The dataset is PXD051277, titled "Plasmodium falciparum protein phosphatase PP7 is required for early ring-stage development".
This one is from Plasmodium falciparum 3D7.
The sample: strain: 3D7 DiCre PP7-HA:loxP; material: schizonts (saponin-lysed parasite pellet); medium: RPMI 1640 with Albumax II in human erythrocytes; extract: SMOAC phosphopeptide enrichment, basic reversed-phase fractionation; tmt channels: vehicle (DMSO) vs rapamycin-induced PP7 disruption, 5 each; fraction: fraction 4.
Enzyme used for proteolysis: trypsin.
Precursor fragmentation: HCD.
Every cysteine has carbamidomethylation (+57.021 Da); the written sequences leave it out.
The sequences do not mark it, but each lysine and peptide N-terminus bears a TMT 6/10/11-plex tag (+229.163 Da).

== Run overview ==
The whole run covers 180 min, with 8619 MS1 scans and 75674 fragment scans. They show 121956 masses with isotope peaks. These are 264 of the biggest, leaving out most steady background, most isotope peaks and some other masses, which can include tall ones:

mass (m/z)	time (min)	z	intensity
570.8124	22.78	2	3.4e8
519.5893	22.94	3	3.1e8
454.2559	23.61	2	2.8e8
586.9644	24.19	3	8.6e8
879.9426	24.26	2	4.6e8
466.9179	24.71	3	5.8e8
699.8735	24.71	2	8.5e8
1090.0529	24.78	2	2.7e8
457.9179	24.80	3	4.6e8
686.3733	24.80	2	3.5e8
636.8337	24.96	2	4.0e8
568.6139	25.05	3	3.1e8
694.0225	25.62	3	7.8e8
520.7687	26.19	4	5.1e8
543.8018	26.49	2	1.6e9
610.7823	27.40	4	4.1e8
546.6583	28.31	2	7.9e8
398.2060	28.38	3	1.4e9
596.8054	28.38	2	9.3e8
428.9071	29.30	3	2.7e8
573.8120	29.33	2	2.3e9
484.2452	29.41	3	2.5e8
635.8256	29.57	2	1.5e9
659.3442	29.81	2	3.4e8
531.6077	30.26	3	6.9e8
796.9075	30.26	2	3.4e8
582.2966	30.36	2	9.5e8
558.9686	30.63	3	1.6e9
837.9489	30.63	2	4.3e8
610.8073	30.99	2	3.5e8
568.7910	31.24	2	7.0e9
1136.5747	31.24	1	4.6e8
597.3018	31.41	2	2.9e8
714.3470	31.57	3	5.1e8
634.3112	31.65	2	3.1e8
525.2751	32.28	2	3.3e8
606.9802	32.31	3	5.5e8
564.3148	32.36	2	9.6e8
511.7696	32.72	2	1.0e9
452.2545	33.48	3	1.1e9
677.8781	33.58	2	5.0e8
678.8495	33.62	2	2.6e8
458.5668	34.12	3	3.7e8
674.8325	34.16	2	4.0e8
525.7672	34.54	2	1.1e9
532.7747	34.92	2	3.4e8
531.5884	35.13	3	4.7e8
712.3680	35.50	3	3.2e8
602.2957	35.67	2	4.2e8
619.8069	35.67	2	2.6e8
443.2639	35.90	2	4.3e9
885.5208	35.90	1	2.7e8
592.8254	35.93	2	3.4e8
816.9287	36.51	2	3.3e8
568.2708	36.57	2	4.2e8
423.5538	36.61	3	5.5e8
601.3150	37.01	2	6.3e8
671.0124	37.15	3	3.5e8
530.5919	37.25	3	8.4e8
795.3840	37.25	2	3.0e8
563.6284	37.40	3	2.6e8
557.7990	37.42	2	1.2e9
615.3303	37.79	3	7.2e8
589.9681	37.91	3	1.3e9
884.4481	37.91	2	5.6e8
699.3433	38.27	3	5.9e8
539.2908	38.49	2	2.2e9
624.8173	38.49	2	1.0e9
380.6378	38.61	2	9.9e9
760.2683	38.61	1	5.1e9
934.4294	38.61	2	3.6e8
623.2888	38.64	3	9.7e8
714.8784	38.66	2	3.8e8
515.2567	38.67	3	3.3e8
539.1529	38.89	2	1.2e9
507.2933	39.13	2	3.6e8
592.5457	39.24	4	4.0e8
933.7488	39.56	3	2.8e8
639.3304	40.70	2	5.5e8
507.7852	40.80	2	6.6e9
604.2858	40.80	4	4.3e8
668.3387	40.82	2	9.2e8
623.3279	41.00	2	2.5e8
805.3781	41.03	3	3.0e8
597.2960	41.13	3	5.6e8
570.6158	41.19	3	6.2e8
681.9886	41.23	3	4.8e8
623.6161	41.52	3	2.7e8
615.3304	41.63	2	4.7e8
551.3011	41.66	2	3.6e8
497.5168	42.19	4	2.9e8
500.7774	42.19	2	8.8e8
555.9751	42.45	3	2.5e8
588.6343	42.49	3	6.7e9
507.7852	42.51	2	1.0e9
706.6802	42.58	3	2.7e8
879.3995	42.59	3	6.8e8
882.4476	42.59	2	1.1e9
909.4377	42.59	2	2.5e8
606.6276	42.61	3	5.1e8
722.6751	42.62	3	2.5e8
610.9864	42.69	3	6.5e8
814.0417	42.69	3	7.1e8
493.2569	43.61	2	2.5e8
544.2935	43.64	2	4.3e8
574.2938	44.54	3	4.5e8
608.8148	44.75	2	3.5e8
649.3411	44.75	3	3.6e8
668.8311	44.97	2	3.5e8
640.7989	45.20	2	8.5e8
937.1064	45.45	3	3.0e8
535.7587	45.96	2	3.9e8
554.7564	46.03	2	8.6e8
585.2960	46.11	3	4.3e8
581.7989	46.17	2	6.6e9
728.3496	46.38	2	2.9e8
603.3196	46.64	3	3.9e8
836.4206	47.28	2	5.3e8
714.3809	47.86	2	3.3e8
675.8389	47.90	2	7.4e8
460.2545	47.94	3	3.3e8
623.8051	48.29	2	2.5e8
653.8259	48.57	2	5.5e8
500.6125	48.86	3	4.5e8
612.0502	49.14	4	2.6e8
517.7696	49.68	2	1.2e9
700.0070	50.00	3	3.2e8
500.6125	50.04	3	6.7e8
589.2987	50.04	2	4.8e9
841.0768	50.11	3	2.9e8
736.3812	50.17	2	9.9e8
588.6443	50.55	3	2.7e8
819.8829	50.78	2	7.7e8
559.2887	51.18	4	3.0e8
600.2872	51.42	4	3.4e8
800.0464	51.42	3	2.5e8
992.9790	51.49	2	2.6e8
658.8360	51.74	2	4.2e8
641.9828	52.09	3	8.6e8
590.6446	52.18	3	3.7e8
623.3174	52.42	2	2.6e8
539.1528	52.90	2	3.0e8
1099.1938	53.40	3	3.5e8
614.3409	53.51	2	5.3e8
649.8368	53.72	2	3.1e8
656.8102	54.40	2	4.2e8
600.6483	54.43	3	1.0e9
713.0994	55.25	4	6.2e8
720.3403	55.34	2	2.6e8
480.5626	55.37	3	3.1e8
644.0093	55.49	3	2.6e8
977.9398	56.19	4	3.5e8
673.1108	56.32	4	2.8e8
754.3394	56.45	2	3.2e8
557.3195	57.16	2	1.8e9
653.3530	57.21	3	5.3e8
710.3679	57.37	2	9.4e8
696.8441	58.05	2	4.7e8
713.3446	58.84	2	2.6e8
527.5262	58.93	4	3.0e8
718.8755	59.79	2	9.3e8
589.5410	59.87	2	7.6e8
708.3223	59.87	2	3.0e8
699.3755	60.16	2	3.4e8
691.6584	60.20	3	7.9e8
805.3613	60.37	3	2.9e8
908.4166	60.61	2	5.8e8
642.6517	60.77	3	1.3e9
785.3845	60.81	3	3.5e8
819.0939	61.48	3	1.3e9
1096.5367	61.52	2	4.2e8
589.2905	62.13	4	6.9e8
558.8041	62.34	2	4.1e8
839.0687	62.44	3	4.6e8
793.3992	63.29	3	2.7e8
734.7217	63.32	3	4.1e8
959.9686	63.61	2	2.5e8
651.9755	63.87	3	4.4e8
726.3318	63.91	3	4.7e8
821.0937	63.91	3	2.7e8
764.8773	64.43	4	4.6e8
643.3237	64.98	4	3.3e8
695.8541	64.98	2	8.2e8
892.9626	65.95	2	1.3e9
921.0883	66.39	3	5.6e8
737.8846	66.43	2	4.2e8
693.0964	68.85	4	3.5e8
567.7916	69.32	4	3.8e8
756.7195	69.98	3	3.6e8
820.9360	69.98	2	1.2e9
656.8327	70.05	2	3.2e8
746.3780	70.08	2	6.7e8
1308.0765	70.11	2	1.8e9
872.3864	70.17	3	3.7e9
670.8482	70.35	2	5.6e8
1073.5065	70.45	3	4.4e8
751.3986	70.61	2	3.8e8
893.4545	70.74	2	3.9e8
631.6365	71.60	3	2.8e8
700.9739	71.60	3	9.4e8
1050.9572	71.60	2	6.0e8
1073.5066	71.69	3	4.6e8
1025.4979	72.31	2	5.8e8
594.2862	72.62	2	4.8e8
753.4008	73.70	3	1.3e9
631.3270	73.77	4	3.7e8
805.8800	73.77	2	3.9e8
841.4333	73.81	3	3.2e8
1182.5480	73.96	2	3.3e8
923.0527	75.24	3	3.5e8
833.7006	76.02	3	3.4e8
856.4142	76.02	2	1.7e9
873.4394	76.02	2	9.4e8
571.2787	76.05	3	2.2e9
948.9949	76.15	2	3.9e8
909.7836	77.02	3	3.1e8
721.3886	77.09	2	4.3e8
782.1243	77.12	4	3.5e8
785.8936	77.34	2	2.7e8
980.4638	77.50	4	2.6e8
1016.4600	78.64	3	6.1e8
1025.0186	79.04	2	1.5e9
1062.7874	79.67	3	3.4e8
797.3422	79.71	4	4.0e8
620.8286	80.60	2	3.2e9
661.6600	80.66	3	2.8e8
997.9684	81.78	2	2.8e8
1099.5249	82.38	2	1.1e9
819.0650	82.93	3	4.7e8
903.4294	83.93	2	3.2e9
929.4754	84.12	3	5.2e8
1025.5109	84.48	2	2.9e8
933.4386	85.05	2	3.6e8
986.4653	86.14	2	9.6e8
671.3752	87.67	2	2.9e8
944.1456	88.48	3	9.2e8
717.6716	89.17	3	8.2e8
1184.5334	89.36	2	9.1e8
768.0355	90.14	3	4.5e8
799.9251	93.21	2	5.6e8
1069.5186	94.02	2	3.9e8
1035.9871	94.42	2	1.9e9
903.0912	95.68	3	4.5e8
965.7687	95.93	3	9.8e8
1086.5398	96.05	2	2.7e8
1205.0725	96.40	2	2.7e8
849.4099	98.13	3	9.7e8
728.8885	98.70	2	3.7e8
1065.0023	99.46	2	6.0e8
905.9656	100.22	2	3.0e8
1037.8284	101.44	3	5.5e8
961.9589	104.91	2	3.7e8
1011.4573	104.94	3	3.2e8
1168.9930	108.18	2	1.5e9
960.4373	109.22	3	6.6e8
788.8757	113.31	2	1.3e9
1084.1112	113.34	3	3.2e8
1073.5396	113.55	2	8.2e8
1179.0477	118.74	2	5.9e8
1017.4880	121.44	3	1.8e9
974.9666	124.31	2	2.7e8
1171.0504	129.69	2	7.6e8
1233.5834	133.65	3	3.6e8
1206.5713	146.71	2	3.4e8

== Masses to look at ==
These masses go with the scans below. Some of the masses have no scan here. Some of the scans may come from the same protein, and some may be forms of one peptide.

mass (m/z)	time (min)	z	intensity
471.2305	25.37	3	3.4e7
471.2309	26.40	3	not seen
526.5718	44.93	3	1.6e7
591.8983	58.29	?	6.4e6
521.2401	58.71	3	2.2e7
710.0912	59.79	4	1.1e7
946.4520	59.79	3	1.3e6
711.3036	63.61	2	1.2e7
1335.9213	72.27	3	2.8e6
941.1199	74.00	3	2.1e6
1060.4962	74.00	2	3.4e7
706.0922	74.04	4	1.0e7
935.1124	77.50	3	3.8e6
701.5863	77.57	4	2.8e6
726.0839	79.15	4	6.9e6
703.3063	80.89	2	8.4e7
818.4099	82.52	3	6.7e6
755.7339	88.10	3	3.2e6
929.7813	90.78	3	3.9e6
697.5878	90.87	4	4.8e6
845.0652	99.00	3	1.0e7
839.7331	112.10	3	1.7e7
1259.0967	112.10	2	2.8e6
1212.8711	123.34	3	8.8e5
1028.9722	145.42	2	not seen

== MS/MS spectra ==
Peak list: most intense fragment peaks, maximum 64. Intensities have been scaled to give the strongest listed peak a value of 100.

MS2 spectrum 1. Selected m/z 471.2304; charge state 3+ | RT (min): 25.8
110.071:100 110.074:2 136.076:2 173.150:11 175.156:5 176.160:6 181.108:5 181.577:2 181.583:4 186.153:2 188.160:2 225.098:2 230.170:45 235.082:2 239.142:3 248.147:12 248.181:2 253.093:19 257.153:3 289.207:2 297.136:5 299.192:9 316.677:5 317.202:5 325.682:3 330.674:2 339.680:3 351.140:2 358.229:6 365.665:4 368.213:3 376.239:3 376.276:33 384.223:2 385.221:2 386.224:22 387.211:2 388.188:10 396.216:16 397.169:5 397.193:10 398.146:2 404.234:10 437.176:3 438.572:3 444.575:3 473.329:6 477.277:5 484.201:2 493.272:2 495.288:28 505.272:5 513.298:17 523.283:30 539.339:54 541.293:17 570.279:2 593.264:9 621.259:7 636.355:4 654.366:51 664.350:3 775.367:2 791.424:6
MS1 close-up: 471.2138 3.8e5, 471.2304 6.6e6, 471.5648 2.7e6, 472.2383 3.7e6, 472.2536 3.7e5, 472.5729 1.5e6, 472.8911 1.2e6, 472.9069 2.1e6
What each peak is:
m/z 110.071: imm H
m/z 136.076: imm Y
m/z 225.098: int HD-28
m/z 230.170: whole tag
m/z 253.093: int HD
m/z 289.207: a1
m/z 317.202: b1
m/z 330.674: b4-98^2
m/z 376.276: y1
m/z 386.224: b2-98
m/z 387.211: y4-18^2
m/z 388.188: b5-98^2
m/z 396.216: y4^2
m/z 437.176: b5^2
m/z 438.572: prec-98^3
m/z 484.201: b2
m/z 523.283: b3-98
m/z 539.339: y2
m/z 593.264: a3
m/z 621.259: b3
m/z 636.355: y3-18
m/z 654.366: y3
m/z 775.367: b5-98
m/z 791.424: y4
Rank 1: SS[+79.9663]HHDYK
Posterior probability: 55%
Runners-up: S[+79.9663]SHHDYK (40%)
Same sequence; the site is what is uncertain.
Protein: Uncharacterized protein (PF3D7_1344700, A0A5K1K8X4)

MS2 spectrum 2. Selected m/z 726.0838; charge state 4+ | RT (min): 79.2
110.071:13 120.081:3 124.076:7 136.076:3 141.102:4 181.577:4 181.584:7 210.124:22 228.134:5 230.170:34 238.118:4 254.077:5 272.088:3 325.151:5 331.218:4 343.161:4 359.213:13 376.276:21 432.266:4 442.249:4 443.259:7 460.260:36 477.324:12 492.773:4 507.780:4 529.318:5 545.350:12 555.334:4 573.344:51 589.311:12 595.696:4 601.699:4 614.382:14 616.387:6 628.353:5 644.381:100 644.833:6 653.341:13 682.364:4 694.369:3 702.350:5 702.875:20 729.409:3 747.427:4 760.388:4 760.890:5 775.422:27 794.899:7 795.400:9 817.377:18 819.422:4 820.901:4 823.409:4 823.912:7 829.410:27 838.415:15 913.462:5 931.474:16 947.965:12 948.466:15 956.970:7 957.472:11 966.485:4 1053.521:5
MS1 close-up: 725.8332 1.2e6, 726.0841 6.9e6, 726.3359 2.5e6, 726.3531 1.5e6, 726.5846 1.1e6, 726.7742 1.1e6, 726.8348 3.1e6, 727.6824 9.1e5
What each peak is:
m/z 110.071: imm H
m/z 136.076: imm Y
m/z 228.134: int VQ
m/z 230.170: whole tag
m/z 331.218: a1
m/z 343.161: int DVQ
m/z 359.213: b1
m/z 376.276: y1
m/z 432.266: a2
m/z 442.249: b2-18
m/z 443.259: y5^2
m/z 460.260: b2
m/z 477.324: y2
m/z 507.780: y6^2
m/z 545.350: a3
m/z 555.334: b3-18
m/z 573.344: b3
m/z 589.311: y7^2
m/z 614.382: y3
m/z 616.387: a4
m/z 644.381: b4
m/z 644.833: y8-17^2
m/z 653.341: y8^2
m/z 694.369: y9-17^2
m/z 702.875: y9^2
m/z 729.409: y4
m/z 747.427: a5
m/z 760.388: y10^2
m/z 760.890: y10^2 M+1
m/z 775.422: b5
m/z 794.899: y11-98^2
m/z 795.400: y11-98^2 M+1
m/z 838.415: y12-98^2
m/z 931.474: b7-98
Rank 1: ETIAMSS[+79.9663]VSS[+79.9663]DVQYERDHTK
Posterior probability: 50%
Runners-up: ETIAMS[+79.9663]SVSS[+79.9663]DVQYERDHTK (35%); ETIAMSSVS[+79.9663]S[+79.9663]DVQYERDHTK (5%); ETIAMSS[+79.9663]VS[+79.9663]SDVQYERDHTK (5%)
Same sequence; the site is what is uncertain.
Protein: Uncharacterized protein (PF3D7_1344700, A0A5K1K8X4)

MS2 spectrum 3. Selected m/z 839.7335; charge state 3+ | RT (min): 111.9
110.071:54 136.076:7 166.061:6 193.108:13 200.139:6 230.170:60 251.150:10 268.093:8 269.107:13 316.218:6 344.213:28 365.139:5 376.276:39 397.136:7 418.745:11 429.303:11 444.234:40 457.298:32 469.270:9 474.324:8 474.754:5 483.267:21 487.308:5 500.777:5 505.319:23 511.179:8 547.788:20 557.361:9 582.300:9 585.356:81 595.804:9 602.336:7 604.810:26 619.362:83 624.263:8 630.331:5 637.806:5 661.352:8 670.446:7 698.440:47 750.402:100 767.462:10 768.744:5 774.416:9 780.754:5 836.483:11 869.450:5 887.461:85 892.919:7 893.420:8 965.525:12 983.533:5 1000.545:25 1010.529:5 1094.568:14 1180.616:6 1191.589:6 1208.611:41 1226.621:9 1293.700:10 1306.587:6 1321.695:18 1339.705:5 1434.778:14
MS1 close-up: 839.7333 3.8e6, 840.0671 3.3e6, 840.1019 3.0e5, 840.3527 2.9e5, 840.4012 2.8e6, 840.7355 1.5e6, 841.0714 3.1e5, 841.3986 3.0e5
What each peak is:
m/z 110.071: imm H
m/z 230.170: whole tag
m/z 251.150: int IH
m/z 269.107: int HM
m/z 316.218: a1
m/z 344.213: b1
m/z 376.276: y1
m/z 429.303: a2
m/z 444.234: y5^2
m/z 457.298: b2
m/z 487.308: y2-18
m/z 500.777: y6^2
m/z 505.319: y2
m/z 557.361: a3
m/z 585.356: b3
m/z 602.336: y3-17
m/z 619.362: y3
m/z 670.446: a4
m/z 698.440: b4
m/z 750.402: y4
m/z 767.462: b5-98
m/z 869.450: y5-18
m/z 887.461: y5
m/z 1000.545: y6
m/z 1306.587: b9-98
Rank 1: NLQLS[+79.9663]S[+79.9663]EENIIHMNEK
Posterior probability: 99%
Protein: Uncharacterized protein (PF3D7_1344700, A0A5K1K8X4)

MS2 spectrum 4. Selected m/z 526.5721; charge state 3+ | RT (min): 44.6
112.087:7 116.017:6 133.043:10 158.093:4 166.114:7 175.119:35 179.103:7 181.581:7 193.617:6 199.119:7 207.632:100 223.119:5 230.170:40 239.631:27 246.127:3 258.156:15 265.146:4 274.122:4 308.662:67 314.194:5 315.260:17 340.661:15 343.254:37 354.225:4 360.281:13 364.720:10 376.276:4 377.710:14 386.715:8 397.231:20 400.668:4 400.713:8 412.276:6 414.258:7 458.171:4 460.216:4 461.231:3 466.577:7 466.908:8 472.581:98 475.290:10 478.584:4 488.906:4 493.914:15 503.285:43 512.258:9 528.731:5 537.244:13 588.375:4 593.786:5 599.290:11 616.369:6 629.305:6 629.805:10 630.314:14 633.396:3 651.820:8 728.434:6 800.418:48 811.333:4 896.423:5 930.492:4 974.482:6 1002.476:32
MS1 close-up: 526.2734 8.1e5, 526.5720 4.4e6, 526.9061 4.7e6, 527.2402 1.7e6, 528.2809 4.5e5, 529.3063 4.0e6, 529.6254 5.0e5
What each peak is:
m/z 112.087: imm R-17
m/z 133.043: imm C(cam)
m/z 158.093: y1-17
m/z 166.114: y2^2
m/z 175.119: y1
m/z 207.632: y3-64^2
m/z 230.170: whole tag
m/z 239.631: y3^2
m/z 308.662: y5-64^2
m/z 314.194: y2-17
m/z 315.260: a1
m/z 340.661: y5^2
m/z 343.254: b1
m/z 414.258: y3-64
m/z 461.231: y3-17
m/z 475.290: a2
m/z 493.914: prec-98^3
m/z 503.285: b2
m/z 588.375: a3
m/z 616.369: b3
m/z 800.418: b5-98
m/z 1002.476: b7-98
Rank 1: LCLS[+79.9663]DSDM[+15.9949]RR
Posterior probability: 98%
Protein: Uncharacterized protein (PF3D7_1307500, Q8IEP0)

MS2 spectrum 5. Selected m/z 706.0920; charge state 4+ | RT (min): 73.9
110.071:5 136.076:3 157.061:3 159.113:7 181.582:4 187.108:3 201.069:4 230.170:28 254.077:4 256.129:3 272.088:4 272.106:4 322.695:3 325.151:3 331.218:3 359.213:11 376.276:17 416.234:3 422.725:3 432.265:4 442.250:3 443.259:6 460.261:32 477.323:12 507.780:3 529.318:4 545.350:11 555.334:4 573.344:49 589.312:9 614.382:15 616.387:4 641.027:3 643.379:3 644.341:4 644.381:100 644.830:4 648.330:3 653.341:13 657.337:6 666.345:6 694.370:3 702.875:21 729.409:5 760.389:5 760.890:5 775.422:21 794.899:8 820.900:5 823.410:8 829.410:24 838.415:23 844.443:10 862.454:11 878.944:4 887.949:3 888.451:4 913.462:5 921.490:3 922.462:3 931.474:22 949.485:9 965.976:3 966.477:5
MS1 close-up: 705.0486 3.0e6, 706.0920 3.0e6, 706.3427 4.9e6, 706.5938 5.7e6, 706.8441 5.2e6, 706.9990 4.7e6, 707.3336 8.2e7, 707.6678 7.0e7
What each peak is:
m/z 110.071: imm H
m/z 136.076: imm Y
m/z 159.113: int SV-28
m/z 187.108: int SV
m/z 230.170: whole tag
m/z 331.218: a1
m/z 359.213: b1
m/z 376.276: y1
m/z 432.265: a2
m/z 442.250: b2-18
m/z 443.259: y5^2
m/z 460.261: b2
m/z 477.323: y2
m/z 507.780: y6^2
m/z 545.350: a3
m/z 555.334: b3-18
m/z 573.344: b3
m/z 589.312: y7^2
m/z 614.382: y3
m/z 616.387: a4
m/z 644.341: y8-18^2
m/z 644.381: b4
m/z 644.830: y8-17^2
m/z 653.341: y8^2
m/z 702.875: y9^2
m/z 729.409: y4
m/z 760.389: y10^2
m/z 760.890: y10^2 M+1
m/z 775.422: b5
m/z 794.899: y11-98^2
m/z 838.415: y12-98^2
m/z 844.443: b6-18
m/z 862.454: b6
m/z 887.949: y13-98^2
m/z 888.451: y13-98^2 M+1
m/z 921.490: a7
m/z 931.474: b7-18
m/z 949.485: b7
Rank 1: ETIAMSSVSS[+79.9663]DVQYERDHTK
Posterior probability: 90%
Runners-up: ETIAMSSVS[+79.9663]SDVQYERDHTK (10%)
Same sequence; the site is what is uncertain.
Protein: Uncharacterized protein (PF3D7_1344700, A0A5K1K8X4)

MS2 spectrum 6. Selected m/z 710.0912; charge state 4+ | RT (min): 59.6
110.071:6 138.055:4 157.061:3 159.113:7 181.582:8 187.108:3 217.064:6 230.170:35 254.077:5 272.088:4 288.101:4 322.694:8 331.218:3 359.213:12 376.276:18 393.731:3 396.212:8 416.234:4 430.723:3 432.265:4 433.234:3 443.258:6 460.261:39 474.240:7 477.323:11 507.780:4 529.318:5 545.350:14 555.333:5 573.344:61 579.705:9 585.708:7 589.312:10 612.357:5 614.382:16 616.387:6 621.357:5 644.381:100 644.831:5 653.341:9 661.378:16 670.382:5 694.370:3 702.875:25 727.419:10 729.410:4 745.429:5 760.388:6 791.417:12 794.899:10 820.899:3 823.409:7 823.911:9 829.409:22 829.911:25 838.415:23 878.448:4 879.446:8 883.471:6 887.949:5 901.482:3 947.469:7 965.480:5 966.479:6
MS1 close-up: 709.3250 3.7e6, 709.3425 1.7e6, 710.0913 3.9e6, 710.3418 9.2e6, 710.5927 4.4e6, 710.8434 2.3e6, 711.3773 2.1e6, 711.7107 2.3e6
Compared with scan 5, the neutral mass is about 16.00 Da heavier. The peaks in common include scan 5's y3, y4, y5^2, y6^2, y7^2, y8^2, y9^2 and y10^2. Moved by the same mass: scan 5's b5 to 791.417, b6 to 878.448, b7 to 965.480.
What each peak is:
m/z 110.071: imm H
m/z 159.113: int SV-28
m/z 187.108: int SV
m/z 230.170: whole tag
m/z 331.218: a1
m/z 359.213: b1
m/z 376.276: y1
m/z 432.265: a2
m/z 443.258: y5^2
m/z 460.261: b2
m/z 477.323: y2
m/z 507.780: y6^2
m/z 545.350: a3
m/z 555.333: b3-18
m/z 573.344: b3
m/z 589.312: y7^2
m/z 614.382: y3
m/z 616.387: a4
m/z 644.381: b4
m/z 644.831: y8-17^2
m/z 653.341: y8^2
m/z 702.875: y9^2
m/z 727.419: b5-64
m/z 729.410: y4
m/z 760.388: y10^2
m/z 791.417: b5
m/z 794.899: y11-98^2
m/z 838.415: y12-98^2
m/z 878.448: b6
m/z 887.949: y13-98^2
m/z 901.482: b7-64
m/z 947.469: b7-18
m/z 965.480: b7
m/z 966.479: b7 M+1
Rank 1: ETIAM[+15.9949]SSVSS[+79.9663]DVQYERDHTK
Posterior probability: 85%
Runners-up: ETIAM[+15.9949]SSVS[+79.9663]SDVQYERDHTK (10%)
Same sequence; the site is what is uncertain.
Protein: Uncharacterized protein (PF3D7_1344700, A0A5K1K8X4)

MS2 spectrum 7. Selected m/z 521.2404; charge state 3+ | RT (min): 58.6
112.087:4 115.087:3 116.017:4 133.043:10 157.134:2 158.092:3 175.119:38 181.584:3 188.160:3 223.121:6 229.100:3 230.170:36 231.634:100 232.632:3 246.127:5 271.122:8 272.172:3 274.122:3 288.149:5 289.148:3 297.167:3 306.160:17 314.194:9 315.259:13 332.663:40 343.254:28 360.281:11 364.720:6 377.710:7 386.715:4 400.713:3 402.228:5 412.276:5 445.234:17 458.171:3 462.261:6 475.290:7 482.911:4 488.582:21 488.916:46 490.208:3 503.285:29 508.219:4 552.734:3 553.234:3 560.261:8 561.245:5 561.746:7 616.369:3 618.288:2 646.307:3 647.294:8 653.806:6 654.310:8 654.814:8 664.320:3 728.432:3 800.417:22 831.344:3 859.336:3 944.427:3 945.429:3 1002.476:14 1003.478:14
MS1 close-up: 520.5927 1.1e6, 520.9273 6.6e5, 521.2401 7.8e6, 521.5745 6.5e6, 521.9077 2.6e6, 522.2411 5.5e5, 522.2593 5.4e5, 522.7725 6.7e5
Against scan 4, the neutral mass is about 16.00 Da lighter. Shared peaks include scan 4's b1, b2, b3 and y1. Shifted by that mass, divided by the ion's charge: that scan's y3^2 to 231.634, y5^2 to 332.663.
What each peak is:
m/z 112.087: imm R-17
m/z 133.043: imm C(cam)
m/z 158.092: y1-17
m/z 175.119: y1
m/z 223.121: y3-17^2
m/z 230.170: whole tag
m/z 231.634: y3^2
m/z 246.127: int CL-28
m/z 274.122: int CL
m/z 288.149: int MR
m/z 289.148: y4^2
m/z 314.194: y2-17
m/z 315.259: a1
m/z 332.663: y5^2
m/z 343.254: b1
m/z 445.234: y3-17
m/z 462.261: y3
m/z 475.290: a2
m/z 488.582: prec-98^3
m/z 490.208: int SDMR
m/z 503.285: b2
m/z 560.261: y4-17
m/z 561.245: y9-98^2
m/z 616.369: b3
m/z 646.307: y5-18
m/z 647.294: y5-17
m/z 664.320: y5
m/z 800.417: b5-98
m/z 1002.476: b7-98
m/z 1003.478: b7-98 M+1
Rank 1: LCLS[+79.9663]DSDMRR
Posterior probability: 99%
Protein: Uncharacterized protein (PF3D7_1307500, Q8IEP0)

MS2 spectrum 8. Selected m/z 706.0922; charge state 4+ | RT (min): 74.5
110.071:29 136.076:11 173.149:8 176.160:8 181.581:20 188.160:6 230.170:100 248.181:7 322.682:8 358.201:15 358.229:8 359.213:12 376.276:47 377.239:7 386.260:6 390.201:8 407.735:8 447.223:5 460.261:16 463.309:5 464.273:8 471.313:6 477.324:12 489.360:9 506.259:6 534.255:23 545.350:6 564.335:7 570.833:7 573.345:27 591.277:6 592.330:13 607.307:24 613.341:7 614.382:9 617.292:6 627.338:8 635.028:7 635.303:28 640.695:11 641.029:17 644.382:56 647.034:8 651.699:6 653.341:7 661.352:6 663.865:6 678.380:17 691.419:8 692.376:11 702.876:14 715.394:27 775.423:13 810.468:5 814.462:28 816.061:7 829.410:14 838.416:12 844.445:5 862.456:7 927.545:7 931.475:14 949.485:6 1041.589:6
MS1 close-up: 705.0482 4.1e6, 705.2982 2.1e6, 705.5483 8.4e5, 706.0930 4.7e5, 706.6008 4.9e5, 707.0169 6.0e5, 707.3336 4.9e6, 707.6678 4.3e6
Same precursor as scan 5. A modification may sit on another residue here, which would move the fragments between the two sites. Recurring here: scan 5's b5, b6, b7, y1, y2, y3, y8^2 and y9^2.
What each peak is:
m/z 110.071: imm H
m/z 136.076: imm Y
m/z 230.170: whole tag
m/z 359.213: b1
m/z 376.276: y1
m/z 460.261: b2
m/z 477.324: y2
m/z 545.350: a3
m/z 573.345: b3
m/z 591.277: y18^4
m/z 614.382: y3
m/z 644.382: b4
m/z 653.341: y8^2
m/z 702.876: y9^2
m/z 775.423: b5
m/z 838.416: y12-98^2
m/z 844.445: b6-18
m/z 862.456: b6
m/z 931.475: b7-18
m/z 949.485: b7
Rank 1: ETIAMSSVS[+79.9663]SDVQYERDHTK
Posterior probability: 50%
Runners-up: ETIAMSSVSS[+79.9663]DVQYERDHTK (40%)
Same sequence; the site is what is uncertain.
Protein: Uncharacterized protein (PF3D7_1344700, A0A5K1K8X4)

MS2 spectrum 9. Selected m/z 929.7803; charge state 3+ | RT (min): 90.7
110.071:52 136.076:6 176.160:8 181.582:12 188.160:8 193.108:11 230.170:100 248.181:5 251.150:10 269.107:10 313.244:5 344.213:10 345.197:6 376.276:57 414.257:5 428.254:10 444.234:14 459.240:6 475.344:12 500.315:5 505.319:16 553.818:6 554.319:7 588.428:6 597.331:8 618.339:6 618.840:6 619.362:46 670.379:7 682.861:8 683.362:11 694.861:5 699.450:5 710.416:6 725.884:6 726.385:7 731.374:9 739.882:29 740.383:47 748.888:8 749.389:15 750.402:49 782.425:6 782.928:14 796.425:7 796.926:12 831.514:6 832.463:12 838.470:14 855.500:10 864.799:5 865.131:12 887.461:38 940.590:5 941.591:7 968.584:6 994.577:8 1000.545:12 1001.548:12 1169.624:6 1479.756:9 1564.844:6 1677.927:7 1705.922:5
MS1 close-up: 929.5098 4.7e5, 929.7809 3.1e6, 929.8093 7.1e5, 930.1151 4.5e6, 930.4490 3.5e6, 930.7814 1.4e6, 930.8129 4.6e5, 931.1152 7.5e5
Relative to scan 3, the neutral mass is about 270.14 Da heavier. Shared peaks include that scan's b1, y1, y2, y3, y4, y5, y5^2 and y6. Moved by the same mass: scan 3's b3 to 855.500 (b5 here), b4 to 968.584 (b6 here).
What each peak is:
m/z 110.071: imm H
m/z 230.170: whole tag
m/z 344.213: b1
m/z 376.276: y1
m/z 428.254: b5^2
m/z 444.234: y5^2
m/z 500.315: b2
m/z 505.319: y2
m/z 597.331: b3-17
m/z 619.362: y3
m/z 710.416: b4-17
m/z 750.402: y4
m/z 838.470: b5-17
m/z 855.500: b5
m/z 887.461: y5
m/z 940.590: a6
m/z 968.584: b6
m/z 1000.545: y6
m/z 1001.548: y6 M+1
Rank 1: NRNLQLS[+79.9663]S[+79.9663]EENIIHMNEK
Posterior probability: 99%
Protein: Uncharacterized protein (PF3D7_1344700, A0A5K1K8X4)

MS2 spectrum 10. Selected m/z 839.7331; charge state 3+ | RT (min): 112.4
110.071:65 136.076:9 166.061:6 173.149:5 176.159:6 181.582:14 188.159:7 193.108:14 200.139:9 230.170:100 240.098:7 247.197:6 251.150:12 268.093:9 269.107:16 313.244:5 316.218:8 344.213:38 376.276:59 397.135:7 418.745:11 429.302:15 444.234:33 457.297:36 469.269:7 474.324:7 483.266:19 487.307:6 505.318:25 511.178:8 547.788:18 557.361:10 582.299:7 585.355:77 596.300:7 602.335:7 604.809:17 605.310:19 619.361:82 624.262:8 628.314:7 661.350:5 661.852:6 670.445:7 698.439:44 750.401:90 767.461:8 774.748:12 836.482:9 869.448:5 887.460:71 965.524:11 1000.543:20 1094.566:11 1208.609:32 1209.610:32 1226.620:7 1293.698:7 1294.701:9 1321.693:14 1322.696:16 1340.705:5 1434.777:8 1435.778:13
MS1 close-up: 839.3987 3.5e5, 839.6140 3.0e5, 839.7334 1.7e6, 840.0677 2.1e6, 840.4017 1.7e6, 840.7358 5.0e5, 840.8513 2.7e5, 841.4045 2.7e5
The same precursor as scan 3. Shared peaks include that scan's b4, y1, y2, y3, y4, y5, y5^2 and y6.
What each peak is:
m/z 110.071: imm H
m/z 230.170: whole tag
m/z 251.150: int IH
m/z 269.107: int HM
m/z 316.218: a1
m/z 344.213: b1
m/z 376.276: y1
m/z 429.302: a2
m/z 444.234: y5^2
m/z 457.297: b2
m/z 487.307: y2-18
m/z 505.318: y2
m/z 557.361: a3
m/z 585.355: b3
m/z 602.335: y3-17
m/z 619.361: y3
m/z 670.445: a4
m/z 698.439: b4
m/z 750.401: y4
m/z 767.461: b5-98
m/z 869.448: y5-18
m/z 887.460: y5
m/z 1000.543: y6
Rank 1: NLQLS[+79.9663]S[+79.9663]EENIIHMNEK
Posterior probability: 99%
Protein: Uncharacterized protein (PF3D7_1344700, A0A5K1K8X4)

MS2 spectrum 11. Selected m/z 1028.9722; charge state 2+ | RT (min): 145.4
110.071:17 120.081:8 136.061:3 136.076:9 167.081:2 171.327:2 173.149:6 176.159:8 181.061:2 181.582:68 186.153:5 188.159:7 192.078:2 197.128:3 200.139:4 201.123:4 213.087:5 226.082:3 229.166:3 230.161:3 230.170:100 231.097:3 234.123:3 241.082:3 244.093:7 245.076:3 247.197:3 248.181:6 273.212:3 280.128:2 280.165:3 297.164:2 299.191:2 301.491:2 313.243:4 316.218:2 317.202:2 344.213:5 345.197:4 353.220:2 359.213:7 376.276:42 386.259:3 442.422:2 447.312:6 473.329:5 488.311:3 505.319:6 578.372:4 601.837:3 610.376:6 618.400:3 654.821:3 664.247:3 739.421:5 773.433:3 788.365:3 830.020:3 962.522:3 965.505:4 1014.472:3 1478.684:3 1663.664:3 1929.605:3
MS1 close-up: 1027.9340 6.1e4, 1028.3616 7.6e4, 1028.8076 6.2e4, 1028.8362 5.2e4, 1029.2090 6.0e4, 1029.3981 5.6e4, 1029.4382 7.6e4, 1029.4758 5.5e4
What each peak is: no assignments
Rank 1: unknown

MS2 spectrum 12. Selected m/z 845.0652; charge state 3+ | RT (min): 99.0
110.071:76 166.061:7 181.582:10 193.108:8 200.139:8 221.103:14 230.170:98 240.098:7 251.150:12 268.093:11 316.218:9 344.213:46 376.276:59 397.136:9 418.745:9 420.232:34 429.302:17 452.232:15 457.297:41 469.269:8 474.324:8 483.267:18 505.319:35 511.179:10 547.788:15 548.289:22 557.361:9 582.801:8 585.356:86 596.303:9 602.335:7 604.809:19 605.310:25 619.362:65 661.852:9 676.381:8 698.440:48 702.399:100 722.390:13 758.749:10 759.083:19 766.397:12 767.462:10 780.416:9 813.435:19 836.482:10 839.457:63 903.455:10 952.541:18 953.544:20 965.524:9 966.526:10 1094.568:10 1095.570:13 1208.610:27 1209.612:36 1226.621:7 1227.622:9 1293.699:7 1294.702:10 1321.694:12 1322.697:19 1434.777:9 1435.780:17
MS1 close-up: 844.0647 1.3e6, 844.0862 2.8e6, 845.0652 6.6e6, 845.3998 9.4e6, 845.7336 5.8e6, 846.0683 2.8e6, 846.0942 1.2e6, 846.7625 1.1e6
Compared with scan 3, the neutral mass is about 16.00 Da heavier. The peaks in common include scan 3's b1, b2, b3, b4, y1, y2 and y3. Shifted by that mass, divided by the ion's charge: that scan's y4 to 766.397, y5 to 903.455, y5^2 to 452.232.
What each peak is:
m/z 110.071: imm H
m/z 230.170: whole tag
m/z 316.218: a1
m/z 344.213: b1
m/z 376.276: y1
m/z 420.232: y5-64^2
m/z 429.302: a2
m/z 452.232: y5^2
m/z 457.297: b2
m/z 505.319: y2
m/z 557.361: a3
m/z 585.356: b3
m/z 602.335: y3-17
m/z 619.362: y3
m/z 698.440: b4
m/z 702.399: y4-64
m/z 766.397: y4
m/z 767.462: b5-98
m/z 839.457: y5-64
m/z 903.455: y5
m/z 952.541: y6-64
m/z 953.544: y6-64 M+1
Rank 1: NLQLS[+79.9663]S[+79.9663]EENIIHM[+15.9949]NEK
Posterior probability: 99%
Protein: Uncharacterized protein (PF3D7_1344700, A0A5K1K8X4)

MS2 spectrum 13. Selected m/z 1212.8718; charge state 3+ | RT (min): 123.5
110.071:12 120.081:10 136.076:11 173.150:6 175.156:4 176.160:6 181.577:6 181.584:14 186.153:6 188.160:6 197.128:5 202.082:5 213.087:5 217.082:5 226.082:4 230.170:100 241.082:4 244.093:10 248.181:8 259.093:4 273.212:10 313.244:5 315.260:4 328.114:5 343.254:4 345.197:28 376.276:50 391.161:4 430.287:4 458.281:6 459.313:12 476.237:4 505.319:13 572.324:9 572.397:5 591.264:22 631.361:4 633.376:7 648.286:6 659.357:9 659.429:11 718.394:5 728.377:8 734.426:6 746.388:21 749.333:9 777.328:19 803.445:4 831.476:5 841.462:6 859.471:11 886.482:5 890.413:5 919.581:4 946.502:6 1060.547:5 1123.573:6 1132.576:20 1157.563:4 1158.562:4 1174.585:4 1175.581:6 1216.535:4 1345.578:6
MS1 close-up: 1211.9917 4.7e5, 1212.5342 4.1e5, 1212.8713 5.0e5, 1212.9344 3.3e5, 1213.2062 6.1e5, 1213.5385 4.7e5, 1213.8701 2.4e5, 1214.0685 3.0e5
What each peak is: no assignments
Rank 1: no peptide assigned

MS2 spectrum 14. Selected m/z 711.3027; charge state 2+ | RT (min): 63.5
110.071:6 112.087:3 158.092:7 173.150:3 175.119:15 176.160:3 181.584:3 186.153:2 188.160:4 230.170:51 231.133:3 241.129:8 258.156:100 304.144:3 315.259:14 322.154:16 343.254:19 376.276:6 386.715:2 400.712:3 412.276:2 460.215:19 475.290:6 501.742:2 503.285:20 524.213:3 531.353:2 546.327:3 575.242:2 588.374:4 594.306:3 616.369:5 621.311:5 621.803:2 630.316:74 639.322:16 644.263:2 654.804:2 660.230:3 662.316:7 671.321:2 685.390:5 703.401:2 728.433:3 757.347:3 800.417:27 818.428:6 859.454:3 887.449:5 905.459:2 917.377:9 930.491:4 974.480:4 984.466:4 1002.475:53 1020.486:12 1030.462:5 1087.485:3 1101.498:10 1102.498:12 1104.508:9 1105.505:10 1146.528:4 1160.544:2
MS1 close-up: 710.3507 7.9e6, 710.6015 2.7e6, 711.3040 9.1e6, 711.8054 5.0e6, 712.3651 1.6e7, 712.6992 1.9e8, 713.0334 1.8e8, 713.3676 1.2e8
Against scan 4, the neutral mass is about 156.10 Da lighter. The peaks in common include scan 4's b1, b2, b3 and y1.
What each peak is:
m/z 112.087: imm R-17
m/z 158.092: y1-17
m/z 175.119: y1
m/z 230.170: whole tag
m/z 258.156: y2-64
m/z 304.144: y2-18
m/z 315.259: a1
m/z 322.154: y2
m/z 343.254: b1
m/z 475.290: a2
m/z 503.285: b2
m/z 588.374: a3
m/z 616.369: b3
m/z 662.316: prec-98^2
m/z 685.390: b4-18
m/z 703.401: b4
m/z 800.417: b5-18
m/z 818.428: b5
m/z 887.449: b6-98
m/z 1002.475: b7-98
Rank 1: LCLSDS[+79.9663]DM[+15.9949]R
Posterior probability: 60%
Runners-up: LCLS[+79.9663]DSDM[+15.9949]R (40%)
Same sequence; the site is what is uncertain.
Protein: Uncharacterized protein (PF3D7_1307500, Q8IEP0)

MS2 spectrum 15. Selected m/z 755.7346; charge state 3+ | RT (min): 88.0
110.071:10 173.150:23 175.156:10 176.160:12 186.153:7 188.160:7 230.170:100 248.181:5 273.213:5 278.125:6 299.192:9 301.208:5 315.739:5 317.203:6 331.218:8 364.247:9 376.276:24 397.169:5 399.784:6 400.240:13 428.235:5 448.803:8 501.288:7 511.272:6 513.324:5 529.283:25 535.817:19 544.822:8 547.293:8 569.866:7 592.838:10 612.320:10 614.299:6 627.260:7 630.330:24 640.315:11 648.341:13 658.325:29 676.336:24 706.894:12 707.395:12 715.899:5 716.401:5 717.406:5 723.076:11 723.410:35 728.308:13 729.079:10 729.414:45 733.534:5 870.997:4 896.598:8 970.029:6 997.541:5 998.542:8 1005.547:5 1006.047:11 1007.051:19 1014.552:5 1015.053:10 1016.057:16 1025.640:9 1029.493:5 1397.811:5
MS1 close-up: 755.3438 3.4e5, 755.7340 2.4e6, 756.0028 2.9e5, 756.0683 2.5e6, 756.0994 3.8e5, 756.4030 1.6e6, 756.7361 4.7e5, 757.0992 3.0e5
What each peak is:
m/z 230.170: whole tag
m/z 317.203: b1
m/z 376.276: y1
m/z 428.235: b2-18
m/z 448.803: y3^2
m/z 513.324: y4^2
m/z 529.283: b3-98
m/z 569.866: y5^2
m/z 627.260: b3
m/z 658.325: b4-98
m/z 723.076: prec-98^3
m/z 733.534: y2
m/z 896.598: y3
m/z 1025.640: y4
m/z 1029.493: b7-98
Rank 1: SET[+79.9663]EIEEIEYKK
Posterior probability: 55%
Runners-up: S[+79.9663]ETEIEEIEYKK (45%)
Same sequence; the site is what is uncertain.
Protein: Uncharacterized protein (PF3D7_1344700, A0A5K1K8X4)

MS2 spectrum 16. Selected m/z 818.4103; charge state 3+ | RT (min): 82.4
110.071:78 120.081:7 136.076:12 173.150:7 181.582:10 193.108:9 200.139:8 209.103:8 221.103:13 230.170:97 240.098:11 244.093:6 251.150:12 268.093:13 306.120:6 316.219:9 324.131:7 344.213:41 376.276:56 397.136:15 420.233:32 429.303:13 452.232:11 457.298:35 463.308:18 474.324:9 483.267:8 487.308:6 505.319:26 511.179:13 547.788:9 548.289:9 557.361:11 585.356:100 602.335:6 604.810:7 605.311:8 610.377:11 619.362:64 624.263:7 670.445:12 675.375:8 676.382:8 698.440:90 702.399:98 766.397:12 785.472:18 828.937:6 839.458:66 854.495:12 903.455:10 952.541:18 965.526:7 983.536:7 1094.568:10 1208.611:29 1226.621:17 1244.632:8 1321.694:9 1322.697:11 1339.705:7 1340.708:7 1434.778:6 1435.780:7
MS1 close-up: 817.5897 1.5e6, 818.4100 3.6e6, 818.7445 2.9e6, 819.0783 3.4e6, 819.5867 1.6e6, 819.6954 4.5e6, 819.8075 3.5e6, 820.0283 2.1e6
Against scan 12, this peptide measures about 79.96 Da lighter. Shared peaks include scan 12's b3, b4, y1, y2, y3, y4, y5 and y5^2.
What each peak is:
m/z 110.071: imm H
m/z 230.170: whole tag
m/z 244.093: int EN
m/z 251.150: int IH
m/z 316.219: a1
m/z 344.213: b1
m/z 376.276: y1
m/z 420.233: y5-64^2
m/z 429.303: a2
m/z 452.232: y5^2
m/z 457.298: b2
m/z 487.308: y2-18
m/z 505.319: y2
m/z 557.361: a3
m/z 585.356: b3
m/z 602.335: y3-17
m/z 619.362: y3
m/z 670.445: a4
m/z 698.440: b4
m/z 702.399: y4-64
m/z 766.397: y4
m/z 785.472: b5
m/z 839.458: y5-64
m/z 854.495: b6-98
m/z 903.455: y5
m/z 952.541: y6-64
m/z 983.536: b7-98
m/z 1226.621: b9-98
m/z 1339.705: b10-98
m/z 1340.708: b10-98 M+1
Rank 1: NLQLSS[+79.9663]EENIIHM[+15.9949]NEK
Posterior probability: 98%
Protein: Uncharacterized protein (PF3D7_1344700, A0A5K1K8X4)

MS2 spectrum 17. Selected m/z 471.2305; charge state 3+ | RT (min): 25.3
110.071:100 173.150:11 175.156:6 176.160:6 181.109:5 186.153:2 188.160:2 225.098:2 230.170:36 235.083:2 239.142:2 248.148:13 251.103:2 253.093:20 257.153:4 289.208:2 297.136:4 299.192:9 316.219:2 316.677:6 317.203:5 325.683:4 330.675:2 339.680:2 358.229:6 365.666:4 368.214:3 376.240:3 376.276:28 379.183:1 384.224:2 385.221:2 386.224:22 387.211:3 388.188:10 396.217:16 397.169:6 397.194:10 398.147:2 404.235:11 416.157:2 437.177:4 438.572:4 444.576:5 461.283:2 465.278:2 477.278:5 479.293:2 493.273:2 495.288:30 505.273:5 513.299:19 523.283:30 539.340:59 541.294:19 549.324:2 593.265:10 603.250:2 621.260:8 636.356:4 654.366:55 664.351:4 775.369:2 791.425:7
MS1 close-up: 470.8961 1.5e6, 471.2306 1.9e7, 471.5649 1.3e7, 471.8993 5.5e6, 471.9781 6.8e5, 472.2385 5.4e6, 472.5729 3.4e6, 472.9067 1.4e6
What each peak is:
m/z 110.071: imm H
m/z 225.098: int SH
m/z 230.170: whole tag
m/z 253.093: int HD
m/z 330.675: b4-98^2
m/z 376.276: y1
m/z 386.224: b2-98
m/z 387.211: y4-18^2
m/z 388.188: b5-98^2
m/z 396.217: y4^2
m/z 397.169: b1
m/z 416.157: int HDY
m/z 437.177: b5^2
m/z 438.572: prec-98^3
m/z 523.283: b3-98
m/z 539.340: y2
m/z 593.265: a3
m/z 603.250: b3-18
m/z 621.260: b3
m/z 636.356: y3-18
m/z 654.366: y3
m/z 775.369: b5-98
m/z 791.425: y4
Rank 1: S[+79.9663]SHHDYK
Posterior probability: 60%
Runners-up: SS[+79.9663]HHDYK (40%)
Same sequence; the site is what is uncertain.
Protein: Uncharacterized protein (PF3D7_1344700, A0A5K1K8X4)

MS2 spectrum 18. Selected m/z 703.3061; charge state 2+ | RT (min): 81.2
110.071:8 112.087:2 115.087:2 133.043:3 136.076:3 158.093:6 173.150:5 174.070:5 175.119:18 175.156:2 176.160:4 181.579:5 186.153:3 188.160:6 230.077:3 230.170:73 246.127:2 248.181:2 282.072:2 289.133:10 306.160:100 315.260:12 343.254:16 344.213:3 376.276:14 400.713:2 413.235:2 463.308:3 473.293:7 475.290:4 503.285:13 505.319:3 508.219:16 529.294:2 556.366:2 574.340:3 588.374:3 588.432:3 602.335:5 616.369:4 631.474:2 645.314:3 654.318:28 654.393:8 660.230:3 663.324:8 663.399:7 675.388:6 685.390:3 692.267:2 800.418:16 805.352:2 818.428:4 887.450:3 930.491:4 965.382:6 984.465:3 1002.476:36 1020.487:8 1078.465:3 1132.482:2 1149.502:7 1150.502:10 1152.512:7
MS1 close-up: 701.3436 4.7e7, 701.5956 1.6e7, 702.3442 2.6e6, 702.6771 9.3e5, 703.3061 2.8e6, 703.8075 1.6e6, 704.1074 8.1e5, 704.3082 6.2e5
Relative to scan 7, this peptide measures about 156.10 Da lighter. Shared peaks include that scan's b1, b2, b3 and y1. Moved by the same mass: scan 7's y3 to 306.160 (y2 here), y5 to 508.219 (y4 here).
What each peak is:
m/z 112.087: imm R-17
m/z 133.043: imm C(cam)
m/z 158.093: y1-17
m/z 175.119: y1
m/z 230.170: whole tag
m/z 289.133: y2-17
m/z 306.160: y2
m/z 315.260: a1
m/z 343.254: b1
m/z 475.290: a2
m/z 503.285: b2
m/z 508.219: y4
m/z 588.374: a3
m/z 616.369: b3
m/z 654.318: prec-98^2
m/z 685.390: b4-98
m/z 692.267: y6-98
m/z 800.418: b5-98
m/z 805.352: y7-98
m/z 887.450: b6-98
m/z 965.382: y8-98
m/z 1002.476: b7-98
Rank 1: LCLS[+79.9663]DSDMR
Posterior probability: 98%
Protein: Uncharacterized protein (PF3D7_1307500, Q8IEP0)

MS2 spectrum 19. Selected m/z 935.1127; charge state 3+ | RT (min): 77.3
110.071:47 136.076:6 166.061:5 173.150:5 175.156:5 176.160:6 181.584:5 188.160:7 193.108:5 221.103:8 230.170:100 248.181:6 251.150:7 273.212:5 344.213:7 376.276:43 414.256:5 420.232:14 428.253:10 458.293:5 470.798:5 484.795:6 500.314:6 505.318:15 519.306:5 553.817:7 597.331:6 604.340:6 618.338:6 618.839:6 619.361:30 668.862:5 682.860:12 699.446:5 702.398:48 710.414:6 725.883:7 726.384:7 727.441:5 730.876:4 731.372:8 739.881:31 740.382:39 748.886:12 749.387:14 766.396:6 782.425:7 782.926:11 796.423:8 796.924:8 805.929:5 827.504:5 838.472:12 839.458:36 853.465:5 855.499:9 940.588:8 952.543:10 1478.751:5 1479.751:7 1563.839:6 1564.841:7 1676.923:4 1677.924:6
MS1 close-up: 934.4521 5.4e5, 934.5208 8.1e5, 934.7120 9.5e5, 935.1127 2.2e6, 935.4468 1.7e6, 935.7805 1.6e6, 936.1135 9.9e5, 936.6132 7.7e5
Relative to scan 9, this peptide measures about 16.00 Da heavier. Shared peaks include that scan's b1, b2, b5, b5^2, y1, y2 and y3. Shifted by that mass: scan 9's y4 to 766.396.
What each peak is:
m/z 110.071: imm H
m/z 230.170: whole tag
m/z 344.213: b1
m/z 376.276: y1
m/z 428.253: b5^2
m/z 484.795: b6^2
m/z 500.314: b2
m/z 505.318: y2
m/z 519.306: b7-98^2
m/z 597.331: b3-17
m/z 619.361: y3
m/z 699.446: a4
m/z 702.398: y4-64
m/z 710.414: b4-17
m/z 727.441: b4
m/z 766.396: y4
m/z 827.504: a5
m/z 838.472: b5-17
m/z 839.458: y5-64
m/z 855.499: b5
m/z 952.543: y6-64
Rank 1: NRNLQLS[+79.9663]S[+79.9663]EENIIHM[+15.9949]NEK
Posterior probability: 99%
Protein: Uncharacterized protein (PF3D7_1344700, A0A5K1K8X4)

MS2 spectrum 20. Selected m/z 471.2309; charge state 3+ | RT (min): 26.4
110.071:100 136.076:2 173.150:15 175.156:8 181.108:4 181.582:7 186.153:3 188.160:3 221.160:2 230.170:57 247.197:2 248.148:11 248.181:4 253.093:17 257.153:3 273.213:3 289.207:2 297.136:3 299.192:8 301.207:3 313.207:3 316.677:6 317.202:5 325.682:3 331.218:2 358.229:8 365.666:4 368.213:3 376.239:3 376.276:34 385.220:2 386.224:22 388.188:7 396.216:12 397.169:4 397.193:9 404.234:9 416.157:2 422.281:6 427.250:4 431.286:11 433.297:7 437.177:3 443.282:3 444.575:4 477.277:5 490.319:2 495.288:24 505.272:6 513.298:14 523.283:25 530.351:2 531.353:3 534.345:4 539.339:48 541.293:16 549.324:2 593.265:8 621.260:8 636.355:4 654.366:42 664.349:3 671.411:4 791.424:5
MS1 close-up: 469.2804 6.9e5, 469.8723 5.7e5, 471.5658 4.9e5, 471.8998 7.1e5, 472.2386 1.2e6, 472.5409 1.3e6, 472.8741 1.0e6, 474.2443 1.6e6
What each peak is:
m/z 110.071: imm H
m/z 136.076: imm Y
m/z 230.170: whole tag
m/z 253.093: int HD
m/z 289.207: a1
m/z 317.202: b1
m/z 376.276: y1
m/z 386.224: b2-98
m/z 388.188: b5-98^2
m/z 396.216: y4^2
m/z 416.157: int HDY
m/z 437.177: b5^2
m/z 523.283: b3-98
m/z 539.339: y2
m/z 593.265: a3
m/z 621.260: b3
m/z 636.355: y3-18
m/z 654.366: y3
m/z 791.424: y4
Rank 1: SS[+79.9663]HHDYK
Posterior probability: 60%
Runners-up: S[+79.9663]SHHDYK (35%)
Same sequence; the site is what is uncertain.
Protein: Uncharacterized protein (PF3D7_1344700, A0A5K1K8X4)

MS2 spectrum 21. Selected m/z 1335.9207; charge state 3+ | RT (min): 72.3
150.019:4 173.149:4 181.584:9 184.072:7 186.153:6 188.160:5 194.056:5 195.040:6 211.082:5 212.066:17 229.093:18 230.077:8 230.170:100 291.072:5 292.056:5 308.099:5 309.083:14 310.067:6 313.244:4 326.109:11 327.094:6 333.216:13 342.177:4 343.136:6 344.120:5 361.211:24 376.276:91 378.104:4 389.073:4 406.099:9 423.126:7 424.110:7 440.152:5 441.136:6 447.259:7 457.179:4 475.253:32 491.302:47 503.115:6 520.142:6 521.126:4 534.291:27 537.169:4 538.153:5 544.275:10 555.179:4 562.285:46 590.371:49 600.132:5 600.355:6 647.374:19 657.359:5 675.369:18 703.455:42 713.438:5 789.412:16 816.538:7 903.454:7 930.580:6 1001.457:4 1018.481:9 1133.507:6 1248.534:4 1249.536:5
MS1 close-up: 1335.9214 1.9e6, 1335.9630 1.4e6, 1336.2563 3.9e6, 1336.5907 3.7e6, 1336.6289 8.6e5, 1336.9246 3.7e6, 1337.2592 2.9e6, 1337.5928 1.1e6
What each peak is:
m/z 229.093: int NN
m/z 230.077: int ND
m/z 230.170: whole tag
m/z 333.216: a1
m/z 342.177: int INN
m/z 343.136: int NNN
m/z 344.120: int NND
m/z 361.211: b1
m/z 376.276: y1
m/z 447.259: a2
m/z 457.179: int NNNN
m/z 475.253: b2
m/z 491.302: y2
m/z 534.291: a3
m/z 544.275: b3-18
m/z 562.285: b3
m/z 590.371: y3
m/z 647.374: a4
m/z 657.359: b4-18
m/z 675.369: b4
m/z 703.455: y4
m/z 789.412: b5
m/z 816.538: y5
m/z 903.454: b6
m/z 930.580: y6
m/z 1001.457: b7-17
m/z 1018.481: b7
m/z 1133.507: b8
m/z 1248.534: b9
m/z 1249.536: b9 M+1
Rank 1: MNSINNDDDNNNNDDNNNNDNNNNNNIIVDK
Posterior probability: 99%
Protein: Threonylcarbamoyl-AMP synthase (PF3D7_1203500, Q8I610)

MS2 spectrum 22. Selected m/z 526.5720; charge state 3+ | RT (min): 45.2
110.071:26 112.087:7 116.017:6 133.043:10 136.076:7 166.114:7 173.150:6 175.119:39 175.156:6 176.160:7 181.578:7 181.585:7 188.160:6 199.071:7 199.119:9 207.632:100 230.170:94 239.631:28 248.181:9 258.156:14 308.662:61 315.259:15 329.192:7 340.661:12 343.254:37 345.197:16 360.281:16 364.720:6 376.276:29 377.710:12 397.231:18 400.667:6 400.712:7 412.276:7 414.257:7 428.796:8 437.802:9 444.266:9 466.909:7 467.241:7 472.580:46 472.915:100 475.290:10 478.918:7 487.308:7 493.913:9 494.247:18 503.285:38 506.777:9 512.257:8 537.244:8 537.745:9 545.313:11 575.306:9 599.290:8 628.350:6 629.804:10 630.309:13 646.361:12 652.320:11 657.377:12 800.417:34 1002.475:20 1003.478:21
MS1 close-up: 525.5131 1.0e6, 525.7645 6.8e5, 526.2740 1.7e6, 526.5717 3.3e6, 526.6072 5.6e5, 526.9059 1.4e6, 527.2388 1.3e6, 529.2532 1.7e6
Same precursor as scan 4. Shared peaks include that scan's b1, b2, y1, y2^2, y3^2 and y5^2.
What each peak is:
m/z 112.087: imm R-17
m/z 133.043: imm C(cam)
m/z 166.114: y2^2
m/z 175.119: y1
m/z 207.632: y3-64^2
m/z 230.170: whole tag
m/z 239.631: y3^2
m/z 308.662: y5-64^2
m/z 315.259: a1
m/z 340.661: y5^2
m/z 343.254: b1
m/z 414.257: y3-64
m/z 475.290: a2
m/z 493.913: prec-98^3
m/z 503.285: b2
m/z 800.417: b5-98
m/z 1002.475: b7-98
m/z 1003.478: b7-98 M+1
Rank 1: LCLS[+79.9663]DSDM[+15.9949]RR
Posterior probability: 98%
Protein: Uncharacterized protein (PF3D7_1307500, Q8IEP0)

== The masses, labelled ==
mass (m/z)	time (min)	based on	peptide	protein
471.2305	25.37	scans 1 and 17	S[+79.9663]SHHDYK (site uncertain)	Uncharacterized protein (A0A5K1K8X4)
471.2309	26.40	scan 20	SS[+79.9663]HHDYK (site uncertain)	Uncharacterized protein (A0A5K1K8X4)
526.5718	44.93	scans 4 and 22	LCLS[+79.9663]DSDM[+15.9949]RR	Uncharacterized protein (Q8IEP0)
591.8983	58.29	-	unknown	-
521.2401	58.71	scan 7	LCLS[+79.9663]DSDMRR	Uncharacterized protein (Q8IEP0)
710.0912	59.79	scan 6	ETIAM[+15.9949]SSVSS[+79.9663]DVQYERDHTK (site uncertain)	Uncharacterized protein (A0A5K1K8X4)
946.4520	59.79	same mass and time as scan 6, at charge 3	ETIAM[+15.9949]SSVSS[+79.9663]DVQYERDHTK (site uncertain)	Uncharacterized protein (A0A5K1K8X4)
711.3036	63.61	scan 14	LCLSDS[+79.9663]DM[+15.9949]R (site uncertain)	Uncharacterized protein (Q8IEP0)
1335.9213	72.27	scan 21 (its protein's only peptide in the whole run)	MNSINNDDDNNNNDDNNNNDNNNNNNIIVDK	Threonylcarbamoyl-AMP synthase (Q8I610) (rests on one peptide)
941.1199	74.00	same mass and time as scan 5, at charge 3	ETIAMSSVSS[+79.9663]DVQYERDHTK (site uncertain)	Uncharacterized protein (A0A5K1K8X4)
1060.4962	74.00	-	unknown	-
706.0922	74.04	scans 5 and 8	ETIAMSSVSS[+79.9663]DVQYERDHTK (site uncertain)	Uncharacterized protein (A0A5K1K8X4)
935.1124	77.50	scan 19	NRNLQLS[+79.9663]S[+79.9663]EENIIHM[+15.9949]NEK	Uncharacterized protein (A0A5K1K8X4)
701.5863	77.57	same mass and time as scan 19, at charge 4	NRNLQLS[+79.9663]S[+79.9663]EENIIHM[+15.9949]NEK	Uncharacterized protein (A0A5K1K8X4)
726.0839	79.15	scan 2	ETIAMSS[+79.9663]VSS[+79.9663]DVQYERDHTK (site uncertain)	Uncharacterized protein (A0A5K1K8X4)
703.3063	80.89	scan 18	LCLS[+79.9663]DSDMR	Uncharacterized protein (Q8IEP0)
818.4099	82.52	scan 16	NLQLSS[+79.9663]EENIIHM[+15.9949]NEK	Uncharacterized protein (A0A5K1K8X4)
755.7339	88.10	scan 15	SET[+79.9663]EIEEIEYKK (site uncertain)	Uncharacterized protein (A0A5K1K8X4)
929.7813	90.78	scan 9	NRNLQLS[+79.9663]S[+79.9663]EENIIHMNEK	Uncharacterized protein (A0A5K1K8X4)
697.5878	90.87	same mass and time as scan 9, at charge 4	NRNLQLS[+79.9663]S[+79.9663]EENIIHMNEK	Uncharacterized protein (A0A5K1K8X4)
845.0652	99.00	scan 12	NLQLS[+79.9663]S[+79.9663]EENIIHM[+15.9949]NEK	Uncharacterized protein (A0A5K1K8X4)
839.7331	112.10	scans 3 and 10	NLQLS[+79.9663]S[+79.9663]EENIIHMNEK	Uncharacterized protein (A0A5K1K8X4)
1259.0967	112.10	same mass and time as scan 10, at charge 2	NLQLS[+79.9663]S[+79.9663]EENIIHMNEK	Uncharacterized protein (A0A5K1K8X4)
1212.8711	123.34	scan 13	unknown	-
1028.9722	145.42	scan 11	unknown	-

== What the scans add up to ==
- Scans 1, 2, 3, 5, 6, 8, 9, 10, 12, 15, 16, 17, 19 and 20: 5 peptides of Uncharacterized protein (PF3D7_1344700, A0A5K1K8X4). These scans cover residues 17-28, 590-609, 854-871 and 1195-1201 of its 1244 residues.
- Scans 4, 7, 14, 18 and 22: 2 peptides of Uncharacterized protein (PF3D7_1307500, Q8IEP0). These scans cover residues 53-62 of its 88 residues.